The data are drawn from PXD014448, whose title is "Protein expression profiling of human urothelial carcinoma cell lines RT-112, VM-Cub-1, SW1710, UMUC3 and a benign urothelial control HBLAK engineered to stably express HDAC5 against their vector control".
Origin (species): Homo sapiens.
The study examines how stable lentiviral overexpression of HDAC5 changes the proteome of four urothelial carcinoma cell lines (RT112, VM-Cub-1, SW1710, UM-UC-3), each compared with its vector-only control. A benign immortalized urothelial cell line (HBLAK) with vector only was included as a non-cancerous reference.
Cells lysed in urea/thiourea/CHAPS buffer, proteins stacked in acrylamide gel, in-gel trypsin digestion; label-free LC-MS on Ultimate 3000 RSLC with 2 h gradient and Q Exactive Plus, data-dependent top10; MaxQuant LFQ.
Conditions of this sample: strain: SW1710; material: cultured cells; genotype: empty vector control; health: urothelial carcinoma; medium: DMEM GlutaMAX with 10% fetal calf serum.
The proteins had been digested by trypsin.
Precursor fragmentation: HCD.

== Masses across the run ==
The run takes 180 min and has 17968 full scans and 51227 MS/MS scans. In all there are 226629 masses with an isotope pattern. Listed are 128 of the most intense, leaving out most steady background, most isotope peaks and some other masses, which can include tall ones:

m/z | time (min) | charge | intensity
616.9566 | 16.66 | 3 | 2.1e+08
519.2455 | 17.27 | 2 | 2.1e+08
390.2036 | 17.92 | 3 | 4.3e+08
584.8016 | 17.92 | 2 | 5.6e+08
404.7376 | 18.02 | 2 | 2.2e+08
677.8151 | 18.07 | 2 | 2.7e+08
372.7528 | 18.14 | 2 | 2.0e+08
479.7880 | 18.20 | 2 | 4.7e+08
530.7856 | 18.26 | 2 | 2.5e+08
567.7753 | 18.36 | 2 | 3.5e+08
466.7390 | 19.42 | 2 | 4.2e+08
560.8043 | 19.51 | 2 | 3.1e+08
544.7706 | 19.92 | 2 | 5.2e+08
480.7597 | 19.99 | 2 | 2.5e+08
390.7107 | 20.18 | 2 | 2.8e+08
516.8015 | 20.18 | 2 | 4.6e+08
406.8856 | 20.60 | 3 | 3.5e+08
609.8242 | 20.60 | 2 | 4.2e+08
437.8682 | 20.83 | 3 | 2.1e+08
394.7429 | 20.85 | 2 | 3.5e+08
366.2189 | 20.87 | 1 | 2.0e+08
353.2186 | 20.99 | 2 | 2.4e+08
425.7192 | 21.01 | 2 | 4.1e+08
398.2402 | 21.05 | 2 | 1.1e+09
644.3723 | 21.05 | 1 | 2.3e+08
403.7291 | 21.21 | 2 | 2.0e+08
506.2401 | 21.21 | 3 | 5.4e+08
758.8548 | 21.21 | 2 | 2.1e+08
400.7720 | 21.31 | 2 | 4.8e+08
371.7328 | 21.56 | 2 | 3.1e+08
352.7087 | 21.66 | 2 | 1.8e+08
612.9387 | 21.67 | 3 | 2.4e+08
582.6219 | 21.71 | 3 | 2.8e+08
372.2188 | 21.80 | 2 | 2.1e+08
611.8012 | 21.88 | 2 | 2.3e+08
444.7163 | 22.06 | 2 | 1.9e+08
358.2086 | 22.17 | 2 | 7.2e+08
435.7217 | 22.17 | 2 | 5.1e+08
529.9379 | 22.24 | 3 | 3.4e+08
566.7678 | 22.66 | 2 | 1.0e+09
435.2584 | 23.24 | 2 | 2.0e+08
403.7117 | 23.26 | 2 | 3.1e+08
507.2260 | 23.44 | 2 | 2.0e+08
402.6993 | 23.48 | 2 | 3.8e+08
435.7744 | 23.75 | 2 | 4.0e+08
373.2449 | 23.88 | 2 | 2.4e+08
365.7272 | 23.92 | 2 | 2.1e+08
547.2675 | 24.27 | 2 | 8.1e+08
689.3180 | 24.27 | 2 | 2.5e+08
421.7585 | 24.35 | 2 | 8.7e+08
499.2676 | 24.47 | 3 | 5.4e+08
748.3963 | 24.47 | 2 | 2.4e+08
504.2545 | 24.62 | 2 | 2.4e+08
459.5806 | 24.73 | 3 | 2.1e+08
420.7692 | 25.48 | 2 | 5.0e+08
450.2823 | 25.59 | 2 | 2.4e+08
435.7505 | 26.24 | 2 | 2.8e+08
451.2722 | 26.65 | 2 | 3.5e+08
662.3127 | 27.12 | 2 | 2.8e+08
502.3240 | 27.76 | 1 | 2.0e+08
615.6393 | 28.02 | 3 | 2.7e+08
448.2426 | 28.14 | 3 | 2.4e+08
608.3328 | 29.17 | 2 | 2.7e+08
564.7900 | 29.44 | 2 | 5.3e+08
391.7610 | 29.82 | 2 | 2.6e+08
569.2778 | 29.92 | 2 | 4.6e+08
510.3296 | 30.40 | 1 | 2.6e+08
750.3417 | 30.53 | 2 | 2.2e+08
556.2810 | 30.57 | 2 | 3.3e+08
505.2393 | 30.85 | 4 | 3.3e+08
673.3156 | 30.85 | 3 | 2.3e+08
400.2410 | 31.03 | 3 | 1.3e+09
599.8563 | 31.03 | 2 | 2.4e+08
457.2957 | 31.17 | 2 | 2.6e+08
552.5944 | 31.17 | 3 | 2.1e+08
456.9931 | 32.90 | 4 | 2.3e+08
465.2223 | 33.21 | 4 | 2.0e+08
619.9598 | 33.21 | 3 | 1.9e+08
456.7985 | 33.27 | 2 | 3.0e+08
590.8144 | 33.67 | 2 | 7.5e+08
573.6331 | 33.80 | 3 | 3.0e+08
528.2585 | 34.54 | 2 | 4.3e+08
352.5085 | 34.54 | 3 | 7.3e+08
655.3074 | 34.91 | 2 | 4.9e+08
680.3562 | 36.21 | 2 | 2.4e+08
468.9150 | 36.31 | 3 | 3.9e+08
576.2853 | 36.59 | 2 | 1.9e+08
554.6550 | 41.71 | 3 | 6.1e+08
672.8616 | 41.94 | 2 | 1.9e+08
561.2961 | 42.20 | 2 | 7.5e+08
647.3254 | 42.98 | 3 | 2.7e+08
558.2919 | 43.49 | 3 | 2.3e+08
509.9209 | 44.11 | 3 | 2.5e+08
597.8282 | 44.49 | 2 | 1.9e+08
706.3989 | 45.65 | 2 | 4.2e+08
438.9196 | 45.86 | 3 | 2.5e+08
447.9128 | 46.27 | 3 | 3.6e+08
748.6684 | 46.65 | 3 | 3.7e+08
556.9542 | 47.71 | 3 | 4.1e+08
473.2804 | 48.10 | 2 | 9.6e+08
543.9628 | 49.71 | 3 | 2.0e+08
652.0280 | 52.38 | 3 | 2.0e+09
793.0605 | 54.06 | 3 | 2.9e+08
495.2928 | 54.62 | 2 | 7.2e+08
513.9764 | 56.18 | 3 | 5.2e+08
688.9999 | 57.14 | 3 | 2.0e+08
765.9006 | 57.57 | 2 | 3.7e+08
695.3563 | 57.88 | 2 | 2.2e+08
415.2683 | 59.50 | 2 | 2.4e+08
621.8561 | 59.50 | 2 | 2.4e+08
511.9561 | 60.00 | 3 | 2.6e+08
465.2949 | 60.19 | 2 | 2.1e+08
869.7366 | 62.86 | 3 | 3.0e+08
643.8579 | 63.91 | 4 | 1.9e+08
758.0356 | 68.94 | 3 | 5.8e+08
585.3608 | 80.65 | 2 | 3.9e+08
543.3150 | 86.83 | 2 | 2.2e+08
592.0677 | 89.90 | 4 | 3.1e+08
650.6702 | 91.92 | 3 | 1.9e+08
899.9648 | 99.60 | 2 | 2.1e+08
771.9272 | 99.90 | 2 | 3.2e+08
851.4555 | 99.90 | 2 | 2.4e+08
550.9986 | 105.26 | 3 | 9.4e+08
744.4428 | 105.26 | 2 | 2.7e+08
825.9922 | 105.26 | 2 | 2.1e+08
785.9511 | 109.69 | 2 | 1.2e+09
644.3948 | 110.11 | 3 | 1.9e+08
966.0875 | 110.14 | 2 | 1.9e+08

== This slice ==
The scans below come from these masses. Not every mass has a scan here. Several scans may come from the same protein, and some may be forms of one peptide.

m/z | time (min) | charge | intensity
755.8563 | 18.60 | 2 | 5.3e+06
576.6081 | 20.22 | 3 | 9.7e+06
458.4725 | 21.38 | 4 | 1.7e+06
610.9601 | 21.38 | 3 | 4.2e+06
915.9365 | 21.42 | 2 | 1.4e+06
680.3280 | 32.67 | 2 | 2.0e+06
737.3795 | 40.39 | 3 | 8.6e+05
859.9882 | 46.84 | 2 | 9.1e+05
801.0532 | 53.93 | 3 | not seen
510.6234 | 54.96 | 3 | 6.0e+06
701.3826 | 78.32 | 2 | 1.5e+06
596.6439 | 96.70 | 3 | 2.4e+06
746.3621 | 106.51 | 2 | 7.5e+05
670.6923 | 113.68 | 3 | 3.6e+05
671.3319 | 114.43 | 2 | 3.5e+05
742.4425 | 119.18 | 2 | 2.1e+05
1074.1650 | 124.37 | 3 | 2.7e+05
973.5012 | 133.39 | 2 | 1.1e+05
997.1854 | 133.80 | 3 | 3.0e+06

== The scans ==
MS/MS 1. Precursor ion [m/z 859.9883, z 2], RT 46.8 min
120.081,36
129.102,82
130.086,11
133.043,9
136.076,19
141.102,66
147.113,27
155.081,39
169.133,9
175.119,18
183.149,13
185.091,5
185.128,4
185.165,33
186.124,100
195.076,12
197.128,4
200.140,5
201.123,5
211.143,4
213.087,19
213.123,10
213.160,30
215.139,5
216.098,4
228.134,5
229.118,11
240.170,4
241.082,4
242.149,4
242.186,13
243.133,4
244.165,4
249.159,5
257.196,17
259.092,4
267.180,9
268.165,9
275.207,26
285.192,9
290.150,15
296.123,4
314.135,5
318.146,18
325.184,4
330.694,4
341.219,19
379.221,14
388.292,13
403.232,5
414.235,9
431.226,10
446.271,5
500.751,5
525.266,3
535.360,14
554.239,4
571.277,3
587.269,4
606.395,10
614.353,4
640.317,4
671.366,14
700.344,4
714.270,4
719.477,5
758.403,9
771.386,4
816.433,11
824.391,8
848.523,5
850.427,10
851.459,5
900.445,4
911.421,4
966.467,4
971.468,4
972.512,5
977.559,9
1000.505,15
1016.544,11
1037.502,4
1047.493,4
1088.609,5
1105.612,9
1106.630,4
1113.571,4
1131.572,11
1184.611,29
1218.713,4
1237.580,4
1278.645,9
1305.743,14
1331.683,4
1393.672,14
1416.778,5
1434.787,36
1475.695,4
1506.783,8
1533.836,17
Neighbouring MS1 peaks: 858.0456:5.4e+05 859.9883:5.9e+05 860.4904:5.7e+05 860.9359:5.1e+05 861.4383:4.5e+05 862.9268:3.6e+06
Best hit: (+57.02)-KVESLQEEIAFLKK (prob. 65%) / K(+57.02)VESLQEEIAFLKK (prob. 25%)
From: Vimentin (VIM, P08670)
Ions assigned, assuming the first:
| m/z | ion |
|---|---|
| 186.124 | b1 |
| 129.102 | y1-H2O |
| 1434.787 | y12 |
| 120.081 | imm F |
| 1184.611 | b10 |
| 147.113 | y1 |
| 275.207 | y2 |
| 257.196 | a2 |
| 1533.836 | y13 |
| 1000.505 | b8 |
| 1305.743 | y11 |
| 535.360 | y4 |
| 388.292 | y3 |
| 130.086 | y1-NH3 |
| 606.395 | y5 |
| 1105.612 | y9 |
| 285.192 | b2 |
| 977.559 | y8 |
| 267.180 | b2-H2O |
| 414.235 | b3 |
| 268.165 | b2-NH3 |
| 851.459 | parent-NH3++ |
| 719.477 | y6 |
| 500.751 | b8++ |
| 848.523 | y7 |
| 1088.609 | y9-NH3 |
| 1416.778 | y12-H2O |
| 614.353 | b5 |
| 1218.713 | y10 |
| 1331.683 | b11 |
| 1113.571 | b9 |

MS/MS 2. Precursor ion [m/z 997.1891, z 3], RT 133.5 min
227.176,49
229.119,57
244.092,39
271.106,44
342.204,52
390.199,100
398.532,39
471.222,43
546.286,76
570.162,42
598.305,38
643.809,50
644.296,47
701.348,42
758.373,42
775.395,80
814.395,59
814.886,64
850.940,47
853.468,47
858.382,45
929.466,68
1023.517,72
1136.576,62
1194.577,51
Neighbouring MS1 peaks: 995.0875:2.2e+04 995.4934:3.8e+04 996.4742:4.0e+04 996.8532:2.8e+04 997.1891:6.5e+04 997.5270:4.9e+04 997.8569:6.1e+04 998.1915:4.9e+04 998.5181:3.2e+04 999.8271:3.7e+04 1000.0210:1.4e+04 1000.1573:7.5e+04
Best hit: LDSDEQKIQNDIIDILLTFTQGVNEK (prob. 90%)
From: Protein virilizer homolog (VIRMA, Q69YN4)
Ions assigned:
| m/z | ion |
|---|---|
| 390.199 | y3 |
| 775.395 | y7 |
| 546.286 | y5 |
| 1023.517 | y9 |
| 929.466 | b8 |
| 1136.576 | y10 |
| 814.395 | b14++ |
| 229.119 | b2 |
| 342.204 | internal DII |
| 643.809 | b11++ |
| 227.176 | internal II |
| 471.222 | internal IQND |
| 758.373 | y7-NH3 |
| 244.092 | internal NE |

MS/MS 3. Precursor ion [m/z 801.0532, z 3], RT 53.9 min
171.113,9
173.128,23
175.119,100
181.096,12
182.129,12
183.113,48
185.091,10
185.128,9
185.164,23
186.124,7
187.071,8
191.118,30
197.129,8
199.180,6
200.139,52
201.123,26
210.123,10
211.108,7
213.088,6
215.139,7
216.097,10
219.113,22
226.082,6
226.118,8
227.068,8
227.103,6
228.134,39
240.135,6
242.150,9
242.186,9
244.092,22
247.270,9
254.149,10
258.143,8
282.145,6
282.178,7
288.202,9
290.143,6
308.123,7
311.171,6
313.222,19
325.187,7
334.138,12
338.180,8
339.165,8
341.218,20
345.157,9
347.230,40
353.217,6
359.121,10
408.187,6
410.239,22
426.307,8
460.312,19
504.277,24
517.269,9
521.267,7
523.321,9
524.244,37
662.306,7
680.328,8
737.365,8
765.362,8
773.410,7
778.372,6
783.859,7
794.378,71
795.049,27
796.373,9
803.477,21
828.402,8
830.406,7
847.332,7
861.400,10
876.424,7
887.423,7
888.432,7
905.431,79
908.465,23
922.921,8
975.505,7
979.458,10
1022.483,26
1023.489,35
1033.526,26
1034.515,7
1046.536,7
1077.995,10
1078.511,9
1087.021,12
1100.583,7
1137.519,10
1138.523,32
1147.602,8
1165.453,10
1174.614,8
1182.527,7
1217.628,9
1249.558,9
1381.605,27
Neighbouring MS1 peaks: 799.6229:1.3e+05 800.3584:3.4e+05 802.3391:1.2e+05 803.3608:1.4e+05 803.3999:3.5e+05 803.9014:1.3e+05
Best hit: unknown

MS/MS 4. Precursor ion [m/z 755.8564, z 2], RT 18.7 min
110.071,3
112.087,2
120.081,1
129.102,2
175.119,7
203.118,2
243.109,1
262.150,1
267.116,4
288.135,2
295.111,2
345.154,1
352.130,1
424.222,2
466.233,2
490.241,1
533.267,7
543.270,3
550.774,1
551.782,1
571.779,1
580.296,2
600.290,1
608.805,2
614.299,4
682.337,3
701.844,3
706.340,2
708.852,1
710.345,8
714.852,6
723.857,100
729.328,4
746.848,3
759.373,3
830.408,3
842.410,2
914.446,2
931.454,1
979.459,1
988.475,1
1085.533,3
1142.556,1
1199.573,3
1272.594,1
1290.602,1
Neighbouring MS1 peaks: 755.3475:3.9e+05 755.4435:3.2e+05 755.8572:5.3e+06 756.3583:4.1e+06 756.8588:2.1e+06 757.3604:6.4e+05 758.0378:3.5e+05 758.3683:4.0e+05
Best hit: M(+15.99)FGGPGTASRPSSSR (prob. 99%)
From: Vimentin (VIM, P08670)
Ions assigned:
| m/z | ion |
|---|---|
| 723.857 | parent-CH4SO++ |
| 175.119 | y1 |
| 533.267 | y5 |
| 267.116 | a2 |
| 1199.573 | y13-NH3 |
| 543.270 | y11-NH3++ |
| 830.408 | y8-NH3 |
| 682.337 | y14++ |
| 746.848 | parent-H2O++ |
| 759.373 | y7-NH3 |
| 1085.533 | y11-NH3 |
| 295.111 | b2 |
| 424.222 | y8++ |
| 914.446 | b10-CH4SO |
| 608.805 | y13++ |
| 466.233 | y9-NH3++ |
| 288.135 | b3-CH4SO |
| 112.087 | imm R-NH3 |
| 580.296 | y12++ |
| 551.782 | y11++ |
| 120.081 | imm F |
| 988.475 | y10-NH3 |
| 262.150 | y2 |
| 352.130 | b3 |
| 931.454 | y9-NH3 |
| 1272.594 | b14-CH4SO |
| 1142.556 | y12-NH3 |
| 571.779 | y12-NH3++ |
| 600.290 | y13-NH3++ |
| 345.154 | b4-CH4SO |

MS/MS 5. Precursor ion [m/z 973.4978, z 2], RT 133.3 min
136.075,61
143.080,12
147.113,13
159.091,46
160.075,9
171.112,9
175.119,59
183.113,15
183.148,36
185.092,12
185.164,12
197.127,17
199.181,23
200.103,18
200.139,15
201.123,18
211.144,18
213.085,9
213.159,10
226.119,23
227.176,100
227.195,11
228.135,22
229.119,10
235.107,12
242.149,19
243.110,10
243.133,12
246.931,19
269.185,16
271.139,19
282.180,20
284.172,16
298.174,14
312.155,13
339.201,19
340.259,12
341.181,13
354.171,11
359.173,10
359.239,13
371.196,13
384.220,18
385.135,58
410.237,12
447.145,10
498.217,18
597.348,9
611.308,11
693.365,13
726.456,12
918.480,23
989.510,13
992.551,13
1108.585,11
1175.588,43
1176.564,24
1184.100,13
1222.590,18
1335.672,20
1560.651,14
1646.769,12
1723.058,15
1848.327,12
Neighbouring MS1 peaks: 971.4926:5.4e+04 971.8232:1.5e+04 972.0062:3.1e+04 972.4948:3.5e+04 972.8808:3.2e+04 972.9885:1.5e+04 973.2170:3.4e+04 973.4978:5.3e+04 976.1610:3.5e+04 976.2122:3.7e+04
Best hit: unidentified

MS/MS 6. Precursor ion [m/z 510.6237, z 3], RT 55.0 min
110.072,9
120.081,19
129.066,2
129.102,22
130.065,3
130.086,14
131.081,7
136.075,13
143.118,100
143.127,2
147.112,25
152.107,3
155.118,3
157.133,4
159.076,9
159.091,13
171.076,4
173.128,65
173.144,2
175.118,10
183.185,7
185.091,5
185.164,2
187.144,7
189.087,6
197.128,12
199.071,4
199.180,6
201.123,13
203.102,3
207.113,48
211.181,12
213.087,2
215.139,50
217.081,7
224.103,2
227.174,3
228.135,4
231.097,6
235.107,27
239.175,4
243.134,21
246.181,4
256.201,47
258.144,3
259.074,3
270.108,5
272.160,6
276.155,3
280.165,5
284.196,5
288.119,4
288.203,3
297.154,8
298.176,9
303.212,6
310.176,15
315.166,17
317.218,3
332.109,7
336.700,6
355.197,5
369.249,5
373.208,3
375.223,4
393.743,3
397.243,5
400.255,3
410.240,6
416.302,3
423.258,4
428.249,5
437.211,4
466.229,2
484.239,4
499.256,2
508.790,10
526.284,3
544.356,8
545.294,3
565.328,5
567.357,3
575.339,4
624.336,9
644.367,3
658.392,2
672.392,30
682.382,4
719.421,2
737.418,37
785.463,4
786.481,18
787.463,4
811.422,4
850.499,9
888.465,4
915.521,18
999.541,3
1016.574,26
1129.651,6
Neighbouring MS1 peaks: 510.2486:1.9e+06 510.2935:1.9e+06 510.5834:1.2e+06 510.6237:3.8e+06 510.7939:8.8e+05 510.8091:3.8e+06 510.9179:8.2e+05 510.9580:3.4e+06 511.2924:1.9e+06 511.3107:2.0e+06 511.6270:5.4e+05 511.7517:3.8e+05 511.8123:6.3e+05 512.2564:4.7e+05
Best hit: LESALTELEQLRK (prob. 99%)
From: Nucleoprotein TPR (TPR, P12270)
Ions assigned:
| m/z | ion |
|---|---|
| 215.139 | a2 |
| 1016.574 | y8 |
| 147.112 | y1 |
| 129.102 | y1-H2O |
| 243.134 | b2 |
| 915.521 | y7 |
| 786.481 | y6 |
| 130.086 | y1-NH3 |
| 508.790 | y8++ |
| 544.356 | y4 |
| 272.160 | internal SAL |
| 303.212 | y2 |
| 1129.651 | y9 |
| 270.108 | internal ESA-H2O |
| 565.328 | y9++ |
| 288.119 | internal ESA |
| 373.208 | internal SALT |
| 393.743 | y6++ |
| 999.541 | y8-NH3 |
| 644.367 | y11++ |
| 416.302 | y3 |

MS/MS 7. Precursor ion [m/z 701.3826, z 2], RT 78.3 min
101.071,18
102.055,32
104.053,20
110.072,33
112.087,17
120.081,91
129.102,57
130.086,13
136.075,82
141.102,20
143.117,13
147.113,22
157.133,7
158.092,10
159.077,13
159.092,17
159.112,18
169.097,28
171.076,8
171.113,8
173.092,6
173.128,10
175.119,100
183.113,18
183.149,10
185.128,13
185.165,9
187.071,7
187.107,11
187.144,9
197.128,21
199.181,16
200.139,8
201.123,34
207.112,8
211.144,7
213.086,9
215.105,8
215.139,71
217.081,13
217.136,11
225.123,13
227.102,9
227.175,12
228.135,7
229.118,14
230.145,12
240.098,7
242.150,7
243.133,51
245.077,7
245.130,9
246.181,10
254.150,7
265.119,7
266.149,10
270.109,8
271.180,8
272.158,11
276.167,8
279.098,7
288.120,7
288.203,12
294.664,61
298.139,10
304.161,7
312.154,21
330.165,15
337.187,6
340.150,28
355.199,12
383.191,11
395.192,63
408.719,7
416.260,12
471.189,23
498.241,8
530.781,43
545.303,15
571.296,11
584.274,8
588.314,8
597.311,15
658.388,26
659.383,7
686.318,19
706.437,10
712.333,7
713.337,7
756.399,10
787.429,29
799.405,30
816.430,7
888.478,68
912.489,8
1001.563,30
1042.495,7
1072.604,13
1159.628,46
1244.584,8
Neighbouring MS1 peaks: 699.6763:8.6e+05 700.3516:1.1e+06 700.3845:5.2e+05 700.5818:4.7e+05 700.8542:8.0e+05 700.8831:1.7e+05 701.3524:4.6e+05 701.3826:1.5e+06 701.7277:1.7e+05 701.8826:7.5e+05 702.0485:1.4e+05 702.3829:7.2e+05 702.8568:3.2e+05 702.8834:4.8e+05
Relative to scan 6, this peptide measures about 128.10 Da lighter. The peaks in common include scan 6's b2. Shifted by that mass: that scan's y2 to 175.119 (y1 here), y3 to 288.203 (y2 here), y4 to 416.260 (y3 here), y6 to 658.388 (y5 here), y7 to 787.429 (y6 here).
Best hit: LESALTELEQLR (prob. 99%)
From: Nucleoprotein TPR (TPR, P12270)
Ions assigned:
| m/z | ion |
|---|---|
| 175.119 | y1 |
| 215.139 | a2 |
| 888.478 | y7 |
| 243.133 | b2 |
| 1159.628 | y10 |
| 102.055 | imm E |
| 1001.563 | y8 |
| 787.429 | y6 |
| 658.388 | y5 |
| 312.154 | b3-H2O |
| 101.071 | imm Q |
| 112.087 | imm R-NH3 |
| 330.165 | b3 |
| 545.303 | y4 |
| 225.123 | b2-H2O |
| 1072.604 | y9 |
| 416.260 | y3 |
| 288.203 | y2 |
| 383.191 | b4-H2O |
| 272.158 | internal SAL |
| 158.092 | y1-NH3 |
| 270.109 | internal ESA-H2O |
| 254.150 | internal SAL-H2O |
| 288.120 | internal ESA |

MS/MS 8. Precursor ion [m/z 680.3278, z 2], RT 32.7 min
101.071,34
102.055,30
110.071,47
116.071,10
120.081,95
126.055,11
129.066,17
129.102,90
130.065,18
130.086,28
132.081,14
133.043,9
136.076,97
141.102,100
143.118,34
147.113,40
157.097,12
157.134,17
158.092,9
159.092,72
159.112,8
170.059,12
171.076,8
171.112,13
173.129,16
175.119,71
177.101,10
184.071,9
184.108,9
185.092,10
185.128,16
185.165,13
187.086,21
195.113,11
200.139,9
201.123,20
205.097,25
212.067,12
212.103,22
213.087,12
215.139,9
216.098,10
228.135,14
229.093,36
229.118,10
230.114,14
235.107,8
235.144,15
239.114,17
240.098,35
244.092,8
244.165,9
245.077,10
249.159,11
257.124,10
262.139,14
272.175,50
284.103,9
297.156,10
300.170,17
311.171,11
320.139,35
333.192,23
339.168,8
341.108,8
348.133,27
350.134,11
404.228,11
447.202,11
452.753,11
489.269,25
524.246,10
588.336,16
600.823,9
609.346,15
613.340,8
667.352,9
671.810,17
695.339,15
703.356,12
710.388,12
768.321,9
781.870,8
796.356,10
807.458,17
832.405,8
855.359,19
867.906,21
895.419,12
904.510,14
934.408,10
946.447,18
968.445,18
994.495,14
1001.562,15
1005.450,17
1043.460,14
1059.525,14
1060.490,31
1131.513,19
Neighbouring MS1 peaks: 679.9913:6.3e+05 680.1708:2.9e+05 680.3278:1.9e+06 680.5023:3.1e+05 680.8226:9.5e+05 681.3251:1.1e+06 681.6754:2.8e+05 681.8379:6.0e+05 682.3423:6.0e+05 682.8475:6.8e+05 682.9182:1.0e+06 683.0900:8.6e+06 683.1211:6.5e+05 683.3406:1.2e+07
Best hit: IWNNEDVNLDK (prob. 99%)
From: Nucleolar protein 11 (NOL11, Q9H8H0)
Ions assigned:
| m/z | ion |
|---|---|
| 129.102 | y1-H2O |
| 159.092 | imm W |
| 272.175 | a2 |
| 147.113 | y1 |
| 1060.490 | y9 |
| 102.055 | imm E |
| 130.086 | y1-NH3 |
| 489.269 | y4 |
| 946.447 | y8 |
| 671.810 | parent-NH3++ |
| 300.170 | b2 |
| 588.336 | y5 |
| 262.139 | y2 |
| 1043.460 | y9-NH3 |
| 703.356 | y6 |
| 832.405 | y7 |

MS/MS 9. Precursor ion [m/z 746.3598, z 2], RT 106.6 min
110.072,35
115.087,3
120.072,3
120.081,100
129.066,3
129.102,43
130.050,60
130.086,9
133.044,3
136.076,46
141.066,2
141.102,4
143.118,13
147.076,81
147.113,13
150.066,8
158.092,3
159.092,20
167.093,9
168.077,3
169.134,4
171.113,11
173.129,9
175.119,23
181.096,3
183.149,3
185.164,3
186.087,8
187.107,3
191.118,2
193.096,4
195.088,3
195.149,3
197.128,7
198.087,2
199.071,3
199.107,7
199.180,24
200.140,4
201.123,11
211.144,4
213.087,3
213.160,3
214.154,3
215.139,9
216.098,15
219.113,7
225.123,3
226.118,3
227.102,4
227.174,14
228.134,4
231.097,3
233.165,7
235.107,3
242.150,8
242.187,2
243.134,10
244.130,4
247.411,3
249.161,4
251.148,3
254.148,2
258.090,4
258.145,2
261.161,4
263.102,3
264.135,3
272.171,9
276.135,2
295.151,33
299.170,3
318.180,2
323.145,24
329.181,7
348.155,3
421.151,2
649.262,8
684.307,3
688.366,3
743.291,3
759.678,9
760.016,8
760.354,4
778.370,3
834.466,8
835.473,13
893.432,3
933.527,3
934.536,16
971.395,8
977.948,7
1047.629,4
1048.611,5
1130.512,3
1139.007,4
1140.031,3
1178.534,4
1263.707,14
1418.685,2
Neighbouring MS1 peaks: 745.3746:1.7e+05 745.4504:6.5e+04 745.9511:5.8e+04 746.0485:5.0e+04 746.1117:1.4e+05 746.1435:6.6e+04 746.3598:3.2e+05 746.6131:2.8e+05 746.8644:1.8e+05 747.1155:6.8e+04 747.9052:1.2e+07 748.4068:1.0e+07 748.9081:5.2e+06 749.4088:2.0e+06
Best hit: unidentified

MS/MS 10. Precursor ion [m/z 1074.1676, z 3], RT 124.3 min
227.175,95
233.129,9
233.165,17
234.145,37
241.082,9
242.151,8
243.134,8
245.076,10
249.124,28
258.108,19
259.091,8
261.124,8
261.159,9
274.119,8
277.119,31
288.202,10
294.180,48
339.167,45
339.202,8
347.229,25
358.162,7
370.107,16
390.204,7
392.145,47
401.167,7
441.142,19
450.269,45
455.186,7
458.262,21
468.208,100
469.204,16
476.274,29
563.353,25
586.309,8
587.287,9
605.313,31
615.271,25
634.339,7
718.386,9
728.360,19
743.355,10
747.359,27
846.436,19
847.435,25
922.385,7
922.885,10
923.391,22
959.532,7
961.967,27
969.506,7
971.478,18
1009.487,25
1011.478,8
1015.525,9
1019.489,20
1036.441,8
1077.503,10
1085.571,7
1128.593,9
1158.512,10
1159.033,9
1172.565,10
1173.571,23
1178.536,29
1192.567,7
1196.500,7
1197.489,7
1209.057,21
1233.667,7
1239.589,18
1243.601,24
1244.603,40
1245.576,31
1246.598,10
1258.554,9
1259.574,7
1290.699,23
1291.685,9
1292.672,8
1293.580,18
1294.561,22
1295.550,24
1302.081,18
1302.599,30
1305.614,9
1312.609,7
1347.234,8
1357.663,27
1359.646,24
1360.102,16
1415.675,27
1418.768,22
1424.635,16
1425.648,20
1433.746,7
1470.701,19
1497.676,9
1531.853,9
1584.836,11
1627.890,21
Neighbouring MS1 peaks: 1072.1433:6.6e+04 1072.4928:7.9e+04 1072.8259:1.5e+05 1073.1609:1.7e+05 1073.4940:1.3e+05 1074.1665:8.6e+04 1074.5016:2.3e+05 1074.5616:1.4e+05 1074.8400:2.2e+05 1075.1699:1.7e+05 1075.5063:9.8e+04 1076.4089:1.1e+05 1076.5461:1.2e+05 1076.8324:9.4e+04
Best hit: LLFEDWTYDDFRNVLDSEDEIEELSK (prob. 99%)
From: Chitinase domain-containing protein 1 (CHID1, Q9BWS9)
Ions assigned:
| m/z | ion |
|---|---|
| 227.175 | b2 |
| 392.145 | internal FED |
| 234.145 | y2 |
| 605.313 | y5 |
| 1178.536 | y10 |
| 476.274 | y4 |
| 961.967 | y16++ |
| 847.435 | y7 |
| 347.229 | y3 |
| 458.262 | y4-H2O |
| 1209.057 | y20++ |
| 1019.489 | y17++ |
| 1302.081 | y21++ |
| 1293.580 | y11 |
| 1158.512 | y19++ |
| 718.386 | y6 |
| 1497.676 | y24++ |
| 358.162 | internal DEI |
| 390.204 | internal LFE |

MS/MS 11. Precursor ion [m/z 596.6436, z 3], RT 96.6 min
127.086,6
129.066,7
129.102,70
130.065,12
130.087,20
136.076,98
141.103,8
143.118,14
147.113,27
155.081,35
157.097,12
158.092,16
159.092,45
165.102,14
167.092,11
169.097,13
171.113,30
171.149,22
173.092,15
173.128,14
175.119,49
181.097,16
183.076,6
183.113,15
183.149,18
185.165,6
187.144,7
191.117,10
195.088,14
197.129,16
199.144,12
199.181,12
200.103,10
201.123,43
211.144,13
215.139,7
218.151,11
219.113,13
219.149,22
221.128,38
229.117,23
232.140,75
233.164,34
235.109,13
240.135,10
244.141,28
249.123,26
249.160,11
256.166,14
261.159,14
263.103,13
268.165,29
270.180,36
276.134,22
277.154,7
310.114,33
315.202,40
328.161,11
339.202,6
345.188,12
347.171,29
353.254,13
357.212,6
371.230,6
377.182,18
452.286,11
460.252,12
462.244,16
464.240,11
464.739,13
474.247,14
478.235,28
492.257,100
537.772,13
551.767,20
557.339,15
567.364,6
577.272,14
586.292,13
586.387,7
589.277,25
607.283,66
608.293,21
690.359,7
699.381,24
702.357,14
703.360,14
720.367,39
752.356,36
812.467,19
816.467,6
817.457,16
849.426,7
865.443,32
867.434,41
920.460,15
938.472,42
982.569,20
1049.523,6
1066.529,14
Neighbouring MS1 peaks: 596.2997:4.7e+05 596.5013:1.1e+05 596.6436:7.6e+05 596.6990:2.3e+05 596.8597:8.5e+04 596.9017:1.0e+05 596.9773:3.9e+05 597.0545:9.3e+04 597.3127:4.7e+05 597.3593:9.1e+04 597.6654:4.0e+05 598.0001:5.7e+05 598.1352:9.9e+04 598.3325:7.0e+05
Best hit: QFTTEDFEKLLAFAK (prob. 35%)
From: Minichromosome maintenance domain-containing protein 2 (MCMDC2, Q4G0Z9), if the peptide is right
Ions assigned:
| m/z | ion |
|---|---|
| 129.102 | y1-H2O |
| 201.123 | y2-NH3 |
| 478.235 | b4 |
| 147.113 | y1 |
| 276.134 | b2 |
| 130.087 | y1-NH3 |
| 377.182 | b3 |
| 183.113 | y3++ |
| 703.360 | b12-H2O++ |
| 218.151 | y2 |

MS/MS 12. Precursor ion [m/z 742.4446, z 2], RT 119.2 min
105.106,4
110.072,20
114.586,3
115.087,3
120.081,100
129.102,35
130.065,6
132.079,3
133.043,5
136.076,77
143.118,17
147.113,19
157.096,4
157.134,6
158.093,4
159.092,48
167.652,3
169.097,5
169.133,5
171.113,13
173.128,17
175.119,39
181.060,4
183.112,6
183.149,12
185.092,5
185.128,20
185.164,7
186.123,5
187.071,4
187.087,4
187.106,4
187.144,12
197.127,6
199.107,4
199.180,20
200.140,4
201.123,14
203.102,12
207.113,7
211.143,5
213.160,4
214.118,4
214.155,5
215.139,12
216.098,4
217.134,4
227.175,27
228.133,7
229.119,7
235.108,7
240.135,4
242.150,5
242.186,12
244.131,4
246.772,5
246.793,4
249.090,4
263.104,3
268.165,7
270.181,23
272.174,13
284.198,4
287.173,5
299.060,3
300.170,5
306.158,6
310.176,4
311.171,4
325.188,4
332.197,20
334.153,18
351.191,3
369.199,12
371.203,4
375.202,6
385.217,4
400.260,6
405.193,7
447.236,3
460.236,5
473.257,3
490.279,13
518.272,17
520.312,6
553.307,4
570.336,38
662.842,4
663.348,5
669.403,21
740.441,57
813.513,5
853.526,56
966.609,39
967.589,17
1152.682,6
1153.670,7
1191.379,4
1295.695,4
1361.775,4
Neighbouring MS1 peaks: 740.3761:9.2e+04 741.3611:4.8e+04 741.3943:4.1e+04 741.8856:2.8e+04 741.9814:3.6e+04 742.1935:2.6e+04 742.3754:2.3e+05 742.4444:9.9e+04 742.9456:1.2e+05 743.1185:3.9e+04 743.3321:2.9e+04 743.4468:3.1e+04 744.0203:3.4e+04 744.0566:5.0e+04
Best hit: LAFWLLAVPAVGAR (prob. 99%)
From: Zinc finger protein 618 (ZNF618, Q5T7W0)
Ions assigned:
| m/z | ion |
|---|---|
| 120.081 | imm F |
| 740.441 | y8 |
| 853.526 | y9 |
| 159.092 | imm W |
| 966.609 | y10 |
| 175.119 | y1 |
| 570.336 | y6 |
| 129.102 | internal VG-CO |
| 227.175 | internal LL |
| 669.403 | y7 |
| 199.180 | internal LL-CO |
| 185.128 | b2 |
| 332.197 | b3 |
| 334.153 | internal FW |
| 143.118 | internal AV-CO |
| 518.272 | b4 |
| 171.113 | internal AV |
| 272.174 | internal WL-CO |
| 490.279 | a4 |
| 405.193 | internal AFW |
| 268.165 | internal AVP |
| 228.133 | internal AVG |
| 157.134 | a2 |
| 197.127 | internal VP |
| 1152.682 | y11 |
| 306.158 | internal FW-CO |
| 169.097 | internal PA |
| 300.170 | internal WL |
| 169.133 | internal VP-CO |
| 553.307 | y6-NH3 |
| 325.188 | internal PAVG |
| 385.217 | y4-NH3 |
| 157.096 | internal VG |
| 284.198 | internal LAV |
| 158.093 | y1-NH3 |
| 447.236 | internal FWL |

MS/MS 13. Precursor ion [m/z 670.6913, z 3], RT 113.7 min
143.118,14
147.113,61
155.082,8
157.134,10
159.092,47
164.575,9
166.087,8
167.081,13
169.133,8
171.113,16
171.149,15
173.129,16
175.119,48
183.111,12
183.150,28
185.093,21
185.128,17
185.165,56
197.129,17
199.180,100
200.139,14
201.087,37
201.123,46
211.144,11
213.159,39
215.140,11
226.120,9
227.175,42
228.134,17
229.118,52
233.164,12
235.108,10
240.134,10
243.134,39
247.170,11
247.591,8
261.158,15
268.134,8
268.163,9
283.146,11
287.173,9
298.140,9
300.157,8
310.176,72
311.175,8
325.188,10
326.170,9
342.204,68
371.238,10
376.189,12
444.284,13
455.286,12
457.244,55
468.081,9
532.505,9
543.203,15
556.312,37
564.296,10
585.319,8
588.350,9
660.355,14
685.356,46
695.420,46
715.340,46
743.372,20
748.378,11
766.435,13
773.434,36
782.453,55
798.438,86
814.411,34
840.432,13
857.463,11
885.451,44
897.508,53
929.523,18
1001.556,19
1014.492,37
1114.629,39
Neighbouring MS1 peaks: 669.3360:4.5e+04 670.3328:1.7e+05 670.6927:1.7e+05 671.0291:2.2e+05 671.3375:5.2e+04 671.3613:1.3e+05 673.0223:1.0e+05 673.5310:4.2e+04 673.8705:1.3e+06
Best hit: AAEKWEVAEVVLEVFYK (prob. 99%)
From: Nuclear pore complex protein Nup205 (NUP205, Q92621)
Ions assigned:
| m/z | ion |
|---|---|
| 798.438 | y6 |
| 310.176 | y2 |
| 342.204 | internal VLE |
| 147.113 | y1 |
| 457.244 | y3 |
| 897.508 | y7 |
| 159.092 | imm W |
| 685.356 | y5 |
| 715.340 | b6 |
| 885.451 | b8 |
| 1014.492 | b9 |
| 556.312 | y4 |
| 814.411 | b7 |
| 376.189 | internal EVF |
| 300.157 | internal EVA |

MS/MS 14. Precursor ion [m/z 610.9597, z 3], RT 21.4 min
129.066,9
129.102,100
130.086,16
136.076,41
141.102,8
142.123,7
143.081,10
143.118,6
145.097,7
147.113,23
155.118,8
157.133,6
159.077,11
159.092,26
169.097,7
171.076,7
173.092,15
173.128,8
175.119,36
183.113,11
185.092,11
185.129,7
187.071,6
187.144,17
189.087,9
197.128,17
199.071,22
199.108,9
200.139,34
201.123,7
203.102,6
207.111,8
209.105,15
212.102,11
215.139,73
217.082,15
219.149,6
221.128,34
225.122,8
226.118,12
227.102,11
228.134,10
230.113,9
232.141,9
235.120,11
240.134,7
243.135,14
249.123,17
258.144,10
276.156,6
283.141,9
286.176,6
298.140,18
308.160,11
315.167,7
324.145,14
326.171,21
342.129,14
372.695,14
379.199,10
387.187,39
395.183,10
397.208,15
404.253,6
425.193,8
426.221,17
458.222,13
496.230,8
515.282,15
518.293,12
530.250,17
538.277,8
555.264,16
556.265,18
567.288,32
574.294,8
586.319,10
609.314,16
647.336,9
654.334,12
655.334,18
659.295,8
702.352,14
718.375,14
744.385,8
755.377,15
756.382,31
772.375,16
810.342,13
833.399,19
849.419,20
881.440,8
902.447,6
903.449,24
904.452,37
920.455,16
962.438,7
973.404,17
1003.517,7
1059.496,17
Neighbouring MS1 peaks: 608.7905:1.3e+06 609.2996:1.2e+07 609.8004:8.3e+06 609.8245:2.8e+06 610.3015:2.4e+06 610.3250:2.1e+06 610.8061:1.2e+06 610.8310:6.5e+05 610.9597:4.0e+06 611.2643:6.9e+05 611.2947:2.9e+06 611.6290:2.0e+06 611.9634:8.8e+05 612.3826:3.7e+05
Best hit: LTWHAYPEDAENKEK (prob. 99%)
From: Chromobox protein homolog 5 (CBX5, P45973)
Ions assigned:
| m/z | ion |
|---|---|
| 129.102 | y1-H2O |
| 215.139 | b2 |
| 136.076 | imm Y |
| 159.092 | imm W |
| 147.113 | y1 |
| 833.399 | y7 |
| 530.250 | y9++ |
| 1059.496 | y9 |
| 197.128 | b2-H2O |
| 187.144 | a2 |
| 609.314 | b5 |
| 772.375 | b6 |
| 130.086 | y1-NH3 |
| 718.375 | y6 |
| 342.129 | internal PED |
| 518.293 | y4 |
| 395.183 | internal WHA |
| 258.144 | y2-H2O |
| 647.336 | y5 |
| 425.193 | internal TWH |
| 496.230 | internal TWHA |
| 538.277 | b4 |
| 744.385 | a6 |
| 315.167 | y5-H2O++ |
| 962.438 | y8 |
| 276.156 | y2 |
| 404.253 | y3 |

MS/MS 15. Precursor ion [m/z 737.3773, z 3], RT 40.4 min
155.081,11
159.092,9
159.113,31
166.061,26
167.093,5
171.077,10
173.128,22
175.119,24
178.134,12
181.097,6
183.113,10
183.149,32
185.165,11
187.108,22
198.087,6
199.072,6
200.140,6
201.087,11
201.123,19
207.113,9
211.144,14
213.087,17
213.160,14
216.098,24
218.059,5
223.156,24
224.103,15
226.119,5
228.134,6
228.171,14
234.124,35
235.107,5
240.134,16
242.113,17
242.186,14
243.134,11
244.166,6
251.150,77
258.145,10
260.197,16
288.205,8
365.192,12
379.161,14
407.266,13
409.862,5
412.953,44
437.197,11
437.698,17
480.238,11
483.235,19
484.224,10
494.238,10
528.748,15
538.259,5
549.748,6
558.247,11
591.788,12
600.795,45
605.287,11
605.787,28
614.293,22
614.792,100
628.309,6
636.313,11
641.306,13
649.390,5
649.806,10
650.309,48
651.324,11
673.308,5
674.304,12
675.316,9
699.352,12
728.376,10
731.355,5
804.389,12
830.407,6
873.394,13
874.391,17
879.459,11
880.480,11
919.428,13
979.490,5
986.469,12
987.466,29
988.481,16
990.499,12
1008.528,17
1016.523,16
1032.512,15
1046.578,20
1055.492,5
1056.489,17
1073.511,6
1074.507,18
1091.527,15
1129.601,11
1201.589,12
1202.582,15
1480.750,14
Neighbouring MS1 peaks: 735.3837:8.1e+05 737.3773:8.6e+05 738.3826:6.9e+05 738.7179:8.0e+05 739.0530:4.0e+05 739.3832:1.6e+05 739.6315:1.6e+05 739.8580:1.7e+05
Best hit: LHNTYVGASEKETELEFLK at M+2 (prob. 80%)
From: Tyrosine-protein phosphatase non-receptor type 13 (PTPN13, Q12923), if the peptide is right
Ions assigned:
| m/z | ion |
|---|---|
| 251.150 | b2 |
| 600.795 | b11++ |
| 223.156 | a2 |
| 1056.489 | b10-NH3 isotope |
| 1008.528 | y8 |
| 260.197 | y2 |
| 242.186 | y2-H2O |
| 1480.750 | y13 |
| 407.266 | y3 |
| 365.192 | b3 |
| 990.499 | y8-H2O |
| 728.376 | b6 |
| 1055.492 | b10-NH3 |
| 979.490 | y17++ |
| 649.390 | y5 |

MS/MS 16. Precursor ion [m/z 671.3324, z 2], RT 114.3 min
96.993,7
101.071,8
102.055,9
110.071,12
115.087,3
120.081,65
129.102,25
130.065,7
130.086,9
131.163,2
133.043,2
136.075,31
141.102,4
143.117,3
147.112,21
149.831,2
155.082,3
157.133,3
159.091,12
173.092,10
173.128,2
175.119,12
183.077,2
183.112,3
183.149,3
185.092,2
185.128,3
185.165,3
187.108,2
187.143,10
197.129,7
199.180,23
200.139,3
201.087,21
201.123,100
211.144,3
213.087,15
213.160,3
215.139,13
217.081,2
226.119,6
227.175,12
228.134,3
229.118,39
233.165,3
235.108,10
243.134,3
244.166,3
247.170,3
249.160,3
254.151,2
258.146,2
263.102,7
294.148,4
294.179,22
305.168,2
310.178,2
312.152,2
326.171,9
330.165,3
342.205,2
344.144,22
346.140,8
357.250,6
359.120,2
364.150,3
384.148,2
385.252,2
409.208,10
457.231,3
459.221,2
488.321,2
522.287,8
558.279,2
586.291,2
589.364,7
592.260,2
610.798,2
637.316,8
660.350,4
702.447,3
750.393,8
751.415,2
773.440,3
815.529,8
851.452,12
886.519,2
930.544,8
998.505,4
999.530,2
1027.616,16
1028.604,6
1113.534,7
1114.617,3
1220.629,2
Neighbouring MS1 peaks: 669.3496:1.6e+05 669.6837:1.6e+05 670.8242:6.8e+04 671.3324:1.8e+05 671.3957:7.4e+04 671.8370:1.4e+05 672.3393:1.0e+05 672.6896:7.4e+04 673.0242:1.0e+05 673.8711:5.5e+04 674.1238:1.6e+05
Best hit: DLDFTIDLDFK (prob. 99%)
From: Protein arginine N-methyltransferase 1 (PRMT1, Q99873)
Ions assigned:
| m/z | ion |
|---|---|
| 201.123 | a2 |
| 120.081 | imm F |
| 229.118 | b2 |
| 129.102 | y1-H2O |
| 344.144 | b3 |
| 294.179 | y2 |
| 147.112 | y1 |
| 215.139 | internal TI |
| 851.452 | y7 |
| 235.108 | internal DF-CO |
| 409.208 | y3 |
| 187.143 | internal TI-CO |
| 130.086 | y1-NH3 |
| 522.287 | y4 |
| 637.316 | y5 |
| 750.393 | y6 |
| 346.140 | internal DFT-H2O |
| 1113.534 | y9 |
| 263.102 | internal DF |
| 197.129 | internal TI-H2O |
| 998.505 | y8 |
| 330.165 | internal TID |
| 364.150 | internal DFT |
| 457.231 | internal IDLD |
| 312.152 | internal TID-H2O |
| 592.260 | b5 |

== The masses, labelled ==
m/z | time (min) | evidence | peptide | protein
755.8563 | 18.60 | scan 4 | M(+15.99)FGGPGTASRPSSSR | VIM
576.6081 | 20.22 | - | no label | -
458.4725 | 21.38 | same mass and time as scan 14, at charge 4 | LTWHAYPEDAENKEK | CBX5
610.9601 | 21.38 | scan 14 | LTWHAYPEDAENKEK | CBX5
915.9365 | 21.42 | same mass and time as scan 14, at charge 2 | LTWHAYPEDAENKEK | CBX5
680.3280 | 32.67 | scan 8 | IWNNEDVNLDK | NOL11
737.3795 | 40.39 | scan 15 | LHNTYVGASEKETELEFLK at M+2 (uncertain) | PTPN13, if the peptide is right
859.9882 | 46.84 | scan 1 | (+57.02)-KVESLQEEIAFLKK (site uncertain) | VIM
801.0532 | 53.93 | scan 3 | no label | -
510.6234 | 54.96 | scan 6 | LESALTELEQLRK | TPR
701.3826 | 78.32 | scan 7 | LESALTELEQLR | TPR
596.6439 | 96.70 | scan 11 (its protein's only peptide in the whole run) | QFTTEDFEKLLAFAK (only a guess) | MCMDC2, if the peptide is right (rests on one peptide)
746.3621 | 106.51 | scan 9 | no label | -
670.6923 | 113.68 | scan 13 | AAEKWEVAEVVLEVFYK | NUP205
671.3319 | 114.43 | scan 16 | DLDFTIDLDFK | PRMT1
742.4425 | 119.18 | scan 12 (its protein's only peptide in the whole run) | LAFWLLAVPAVGAR | ZNF618 (rests on one peptide)
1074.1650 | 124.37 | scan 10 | LLFEDWTYDDFRNVLDSEDEIEELSK | CHID1
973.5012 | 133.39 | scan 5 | no label | -
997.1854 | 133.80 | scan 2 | LDSDEQKIQNDIIDILLTFTQGVNEK | VIRMA

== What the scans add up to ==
- Scans 1 and 4: 2 peptides of Vimentin (VIM, P08670). These scans cover residues 14-28 and 223-236 of its 466 residues.
- Scans 6 and 7: 2 peptides of Nucleoprotein TPR (TPR, P12270). These scans cover residues 583-595 of its 2363 residues.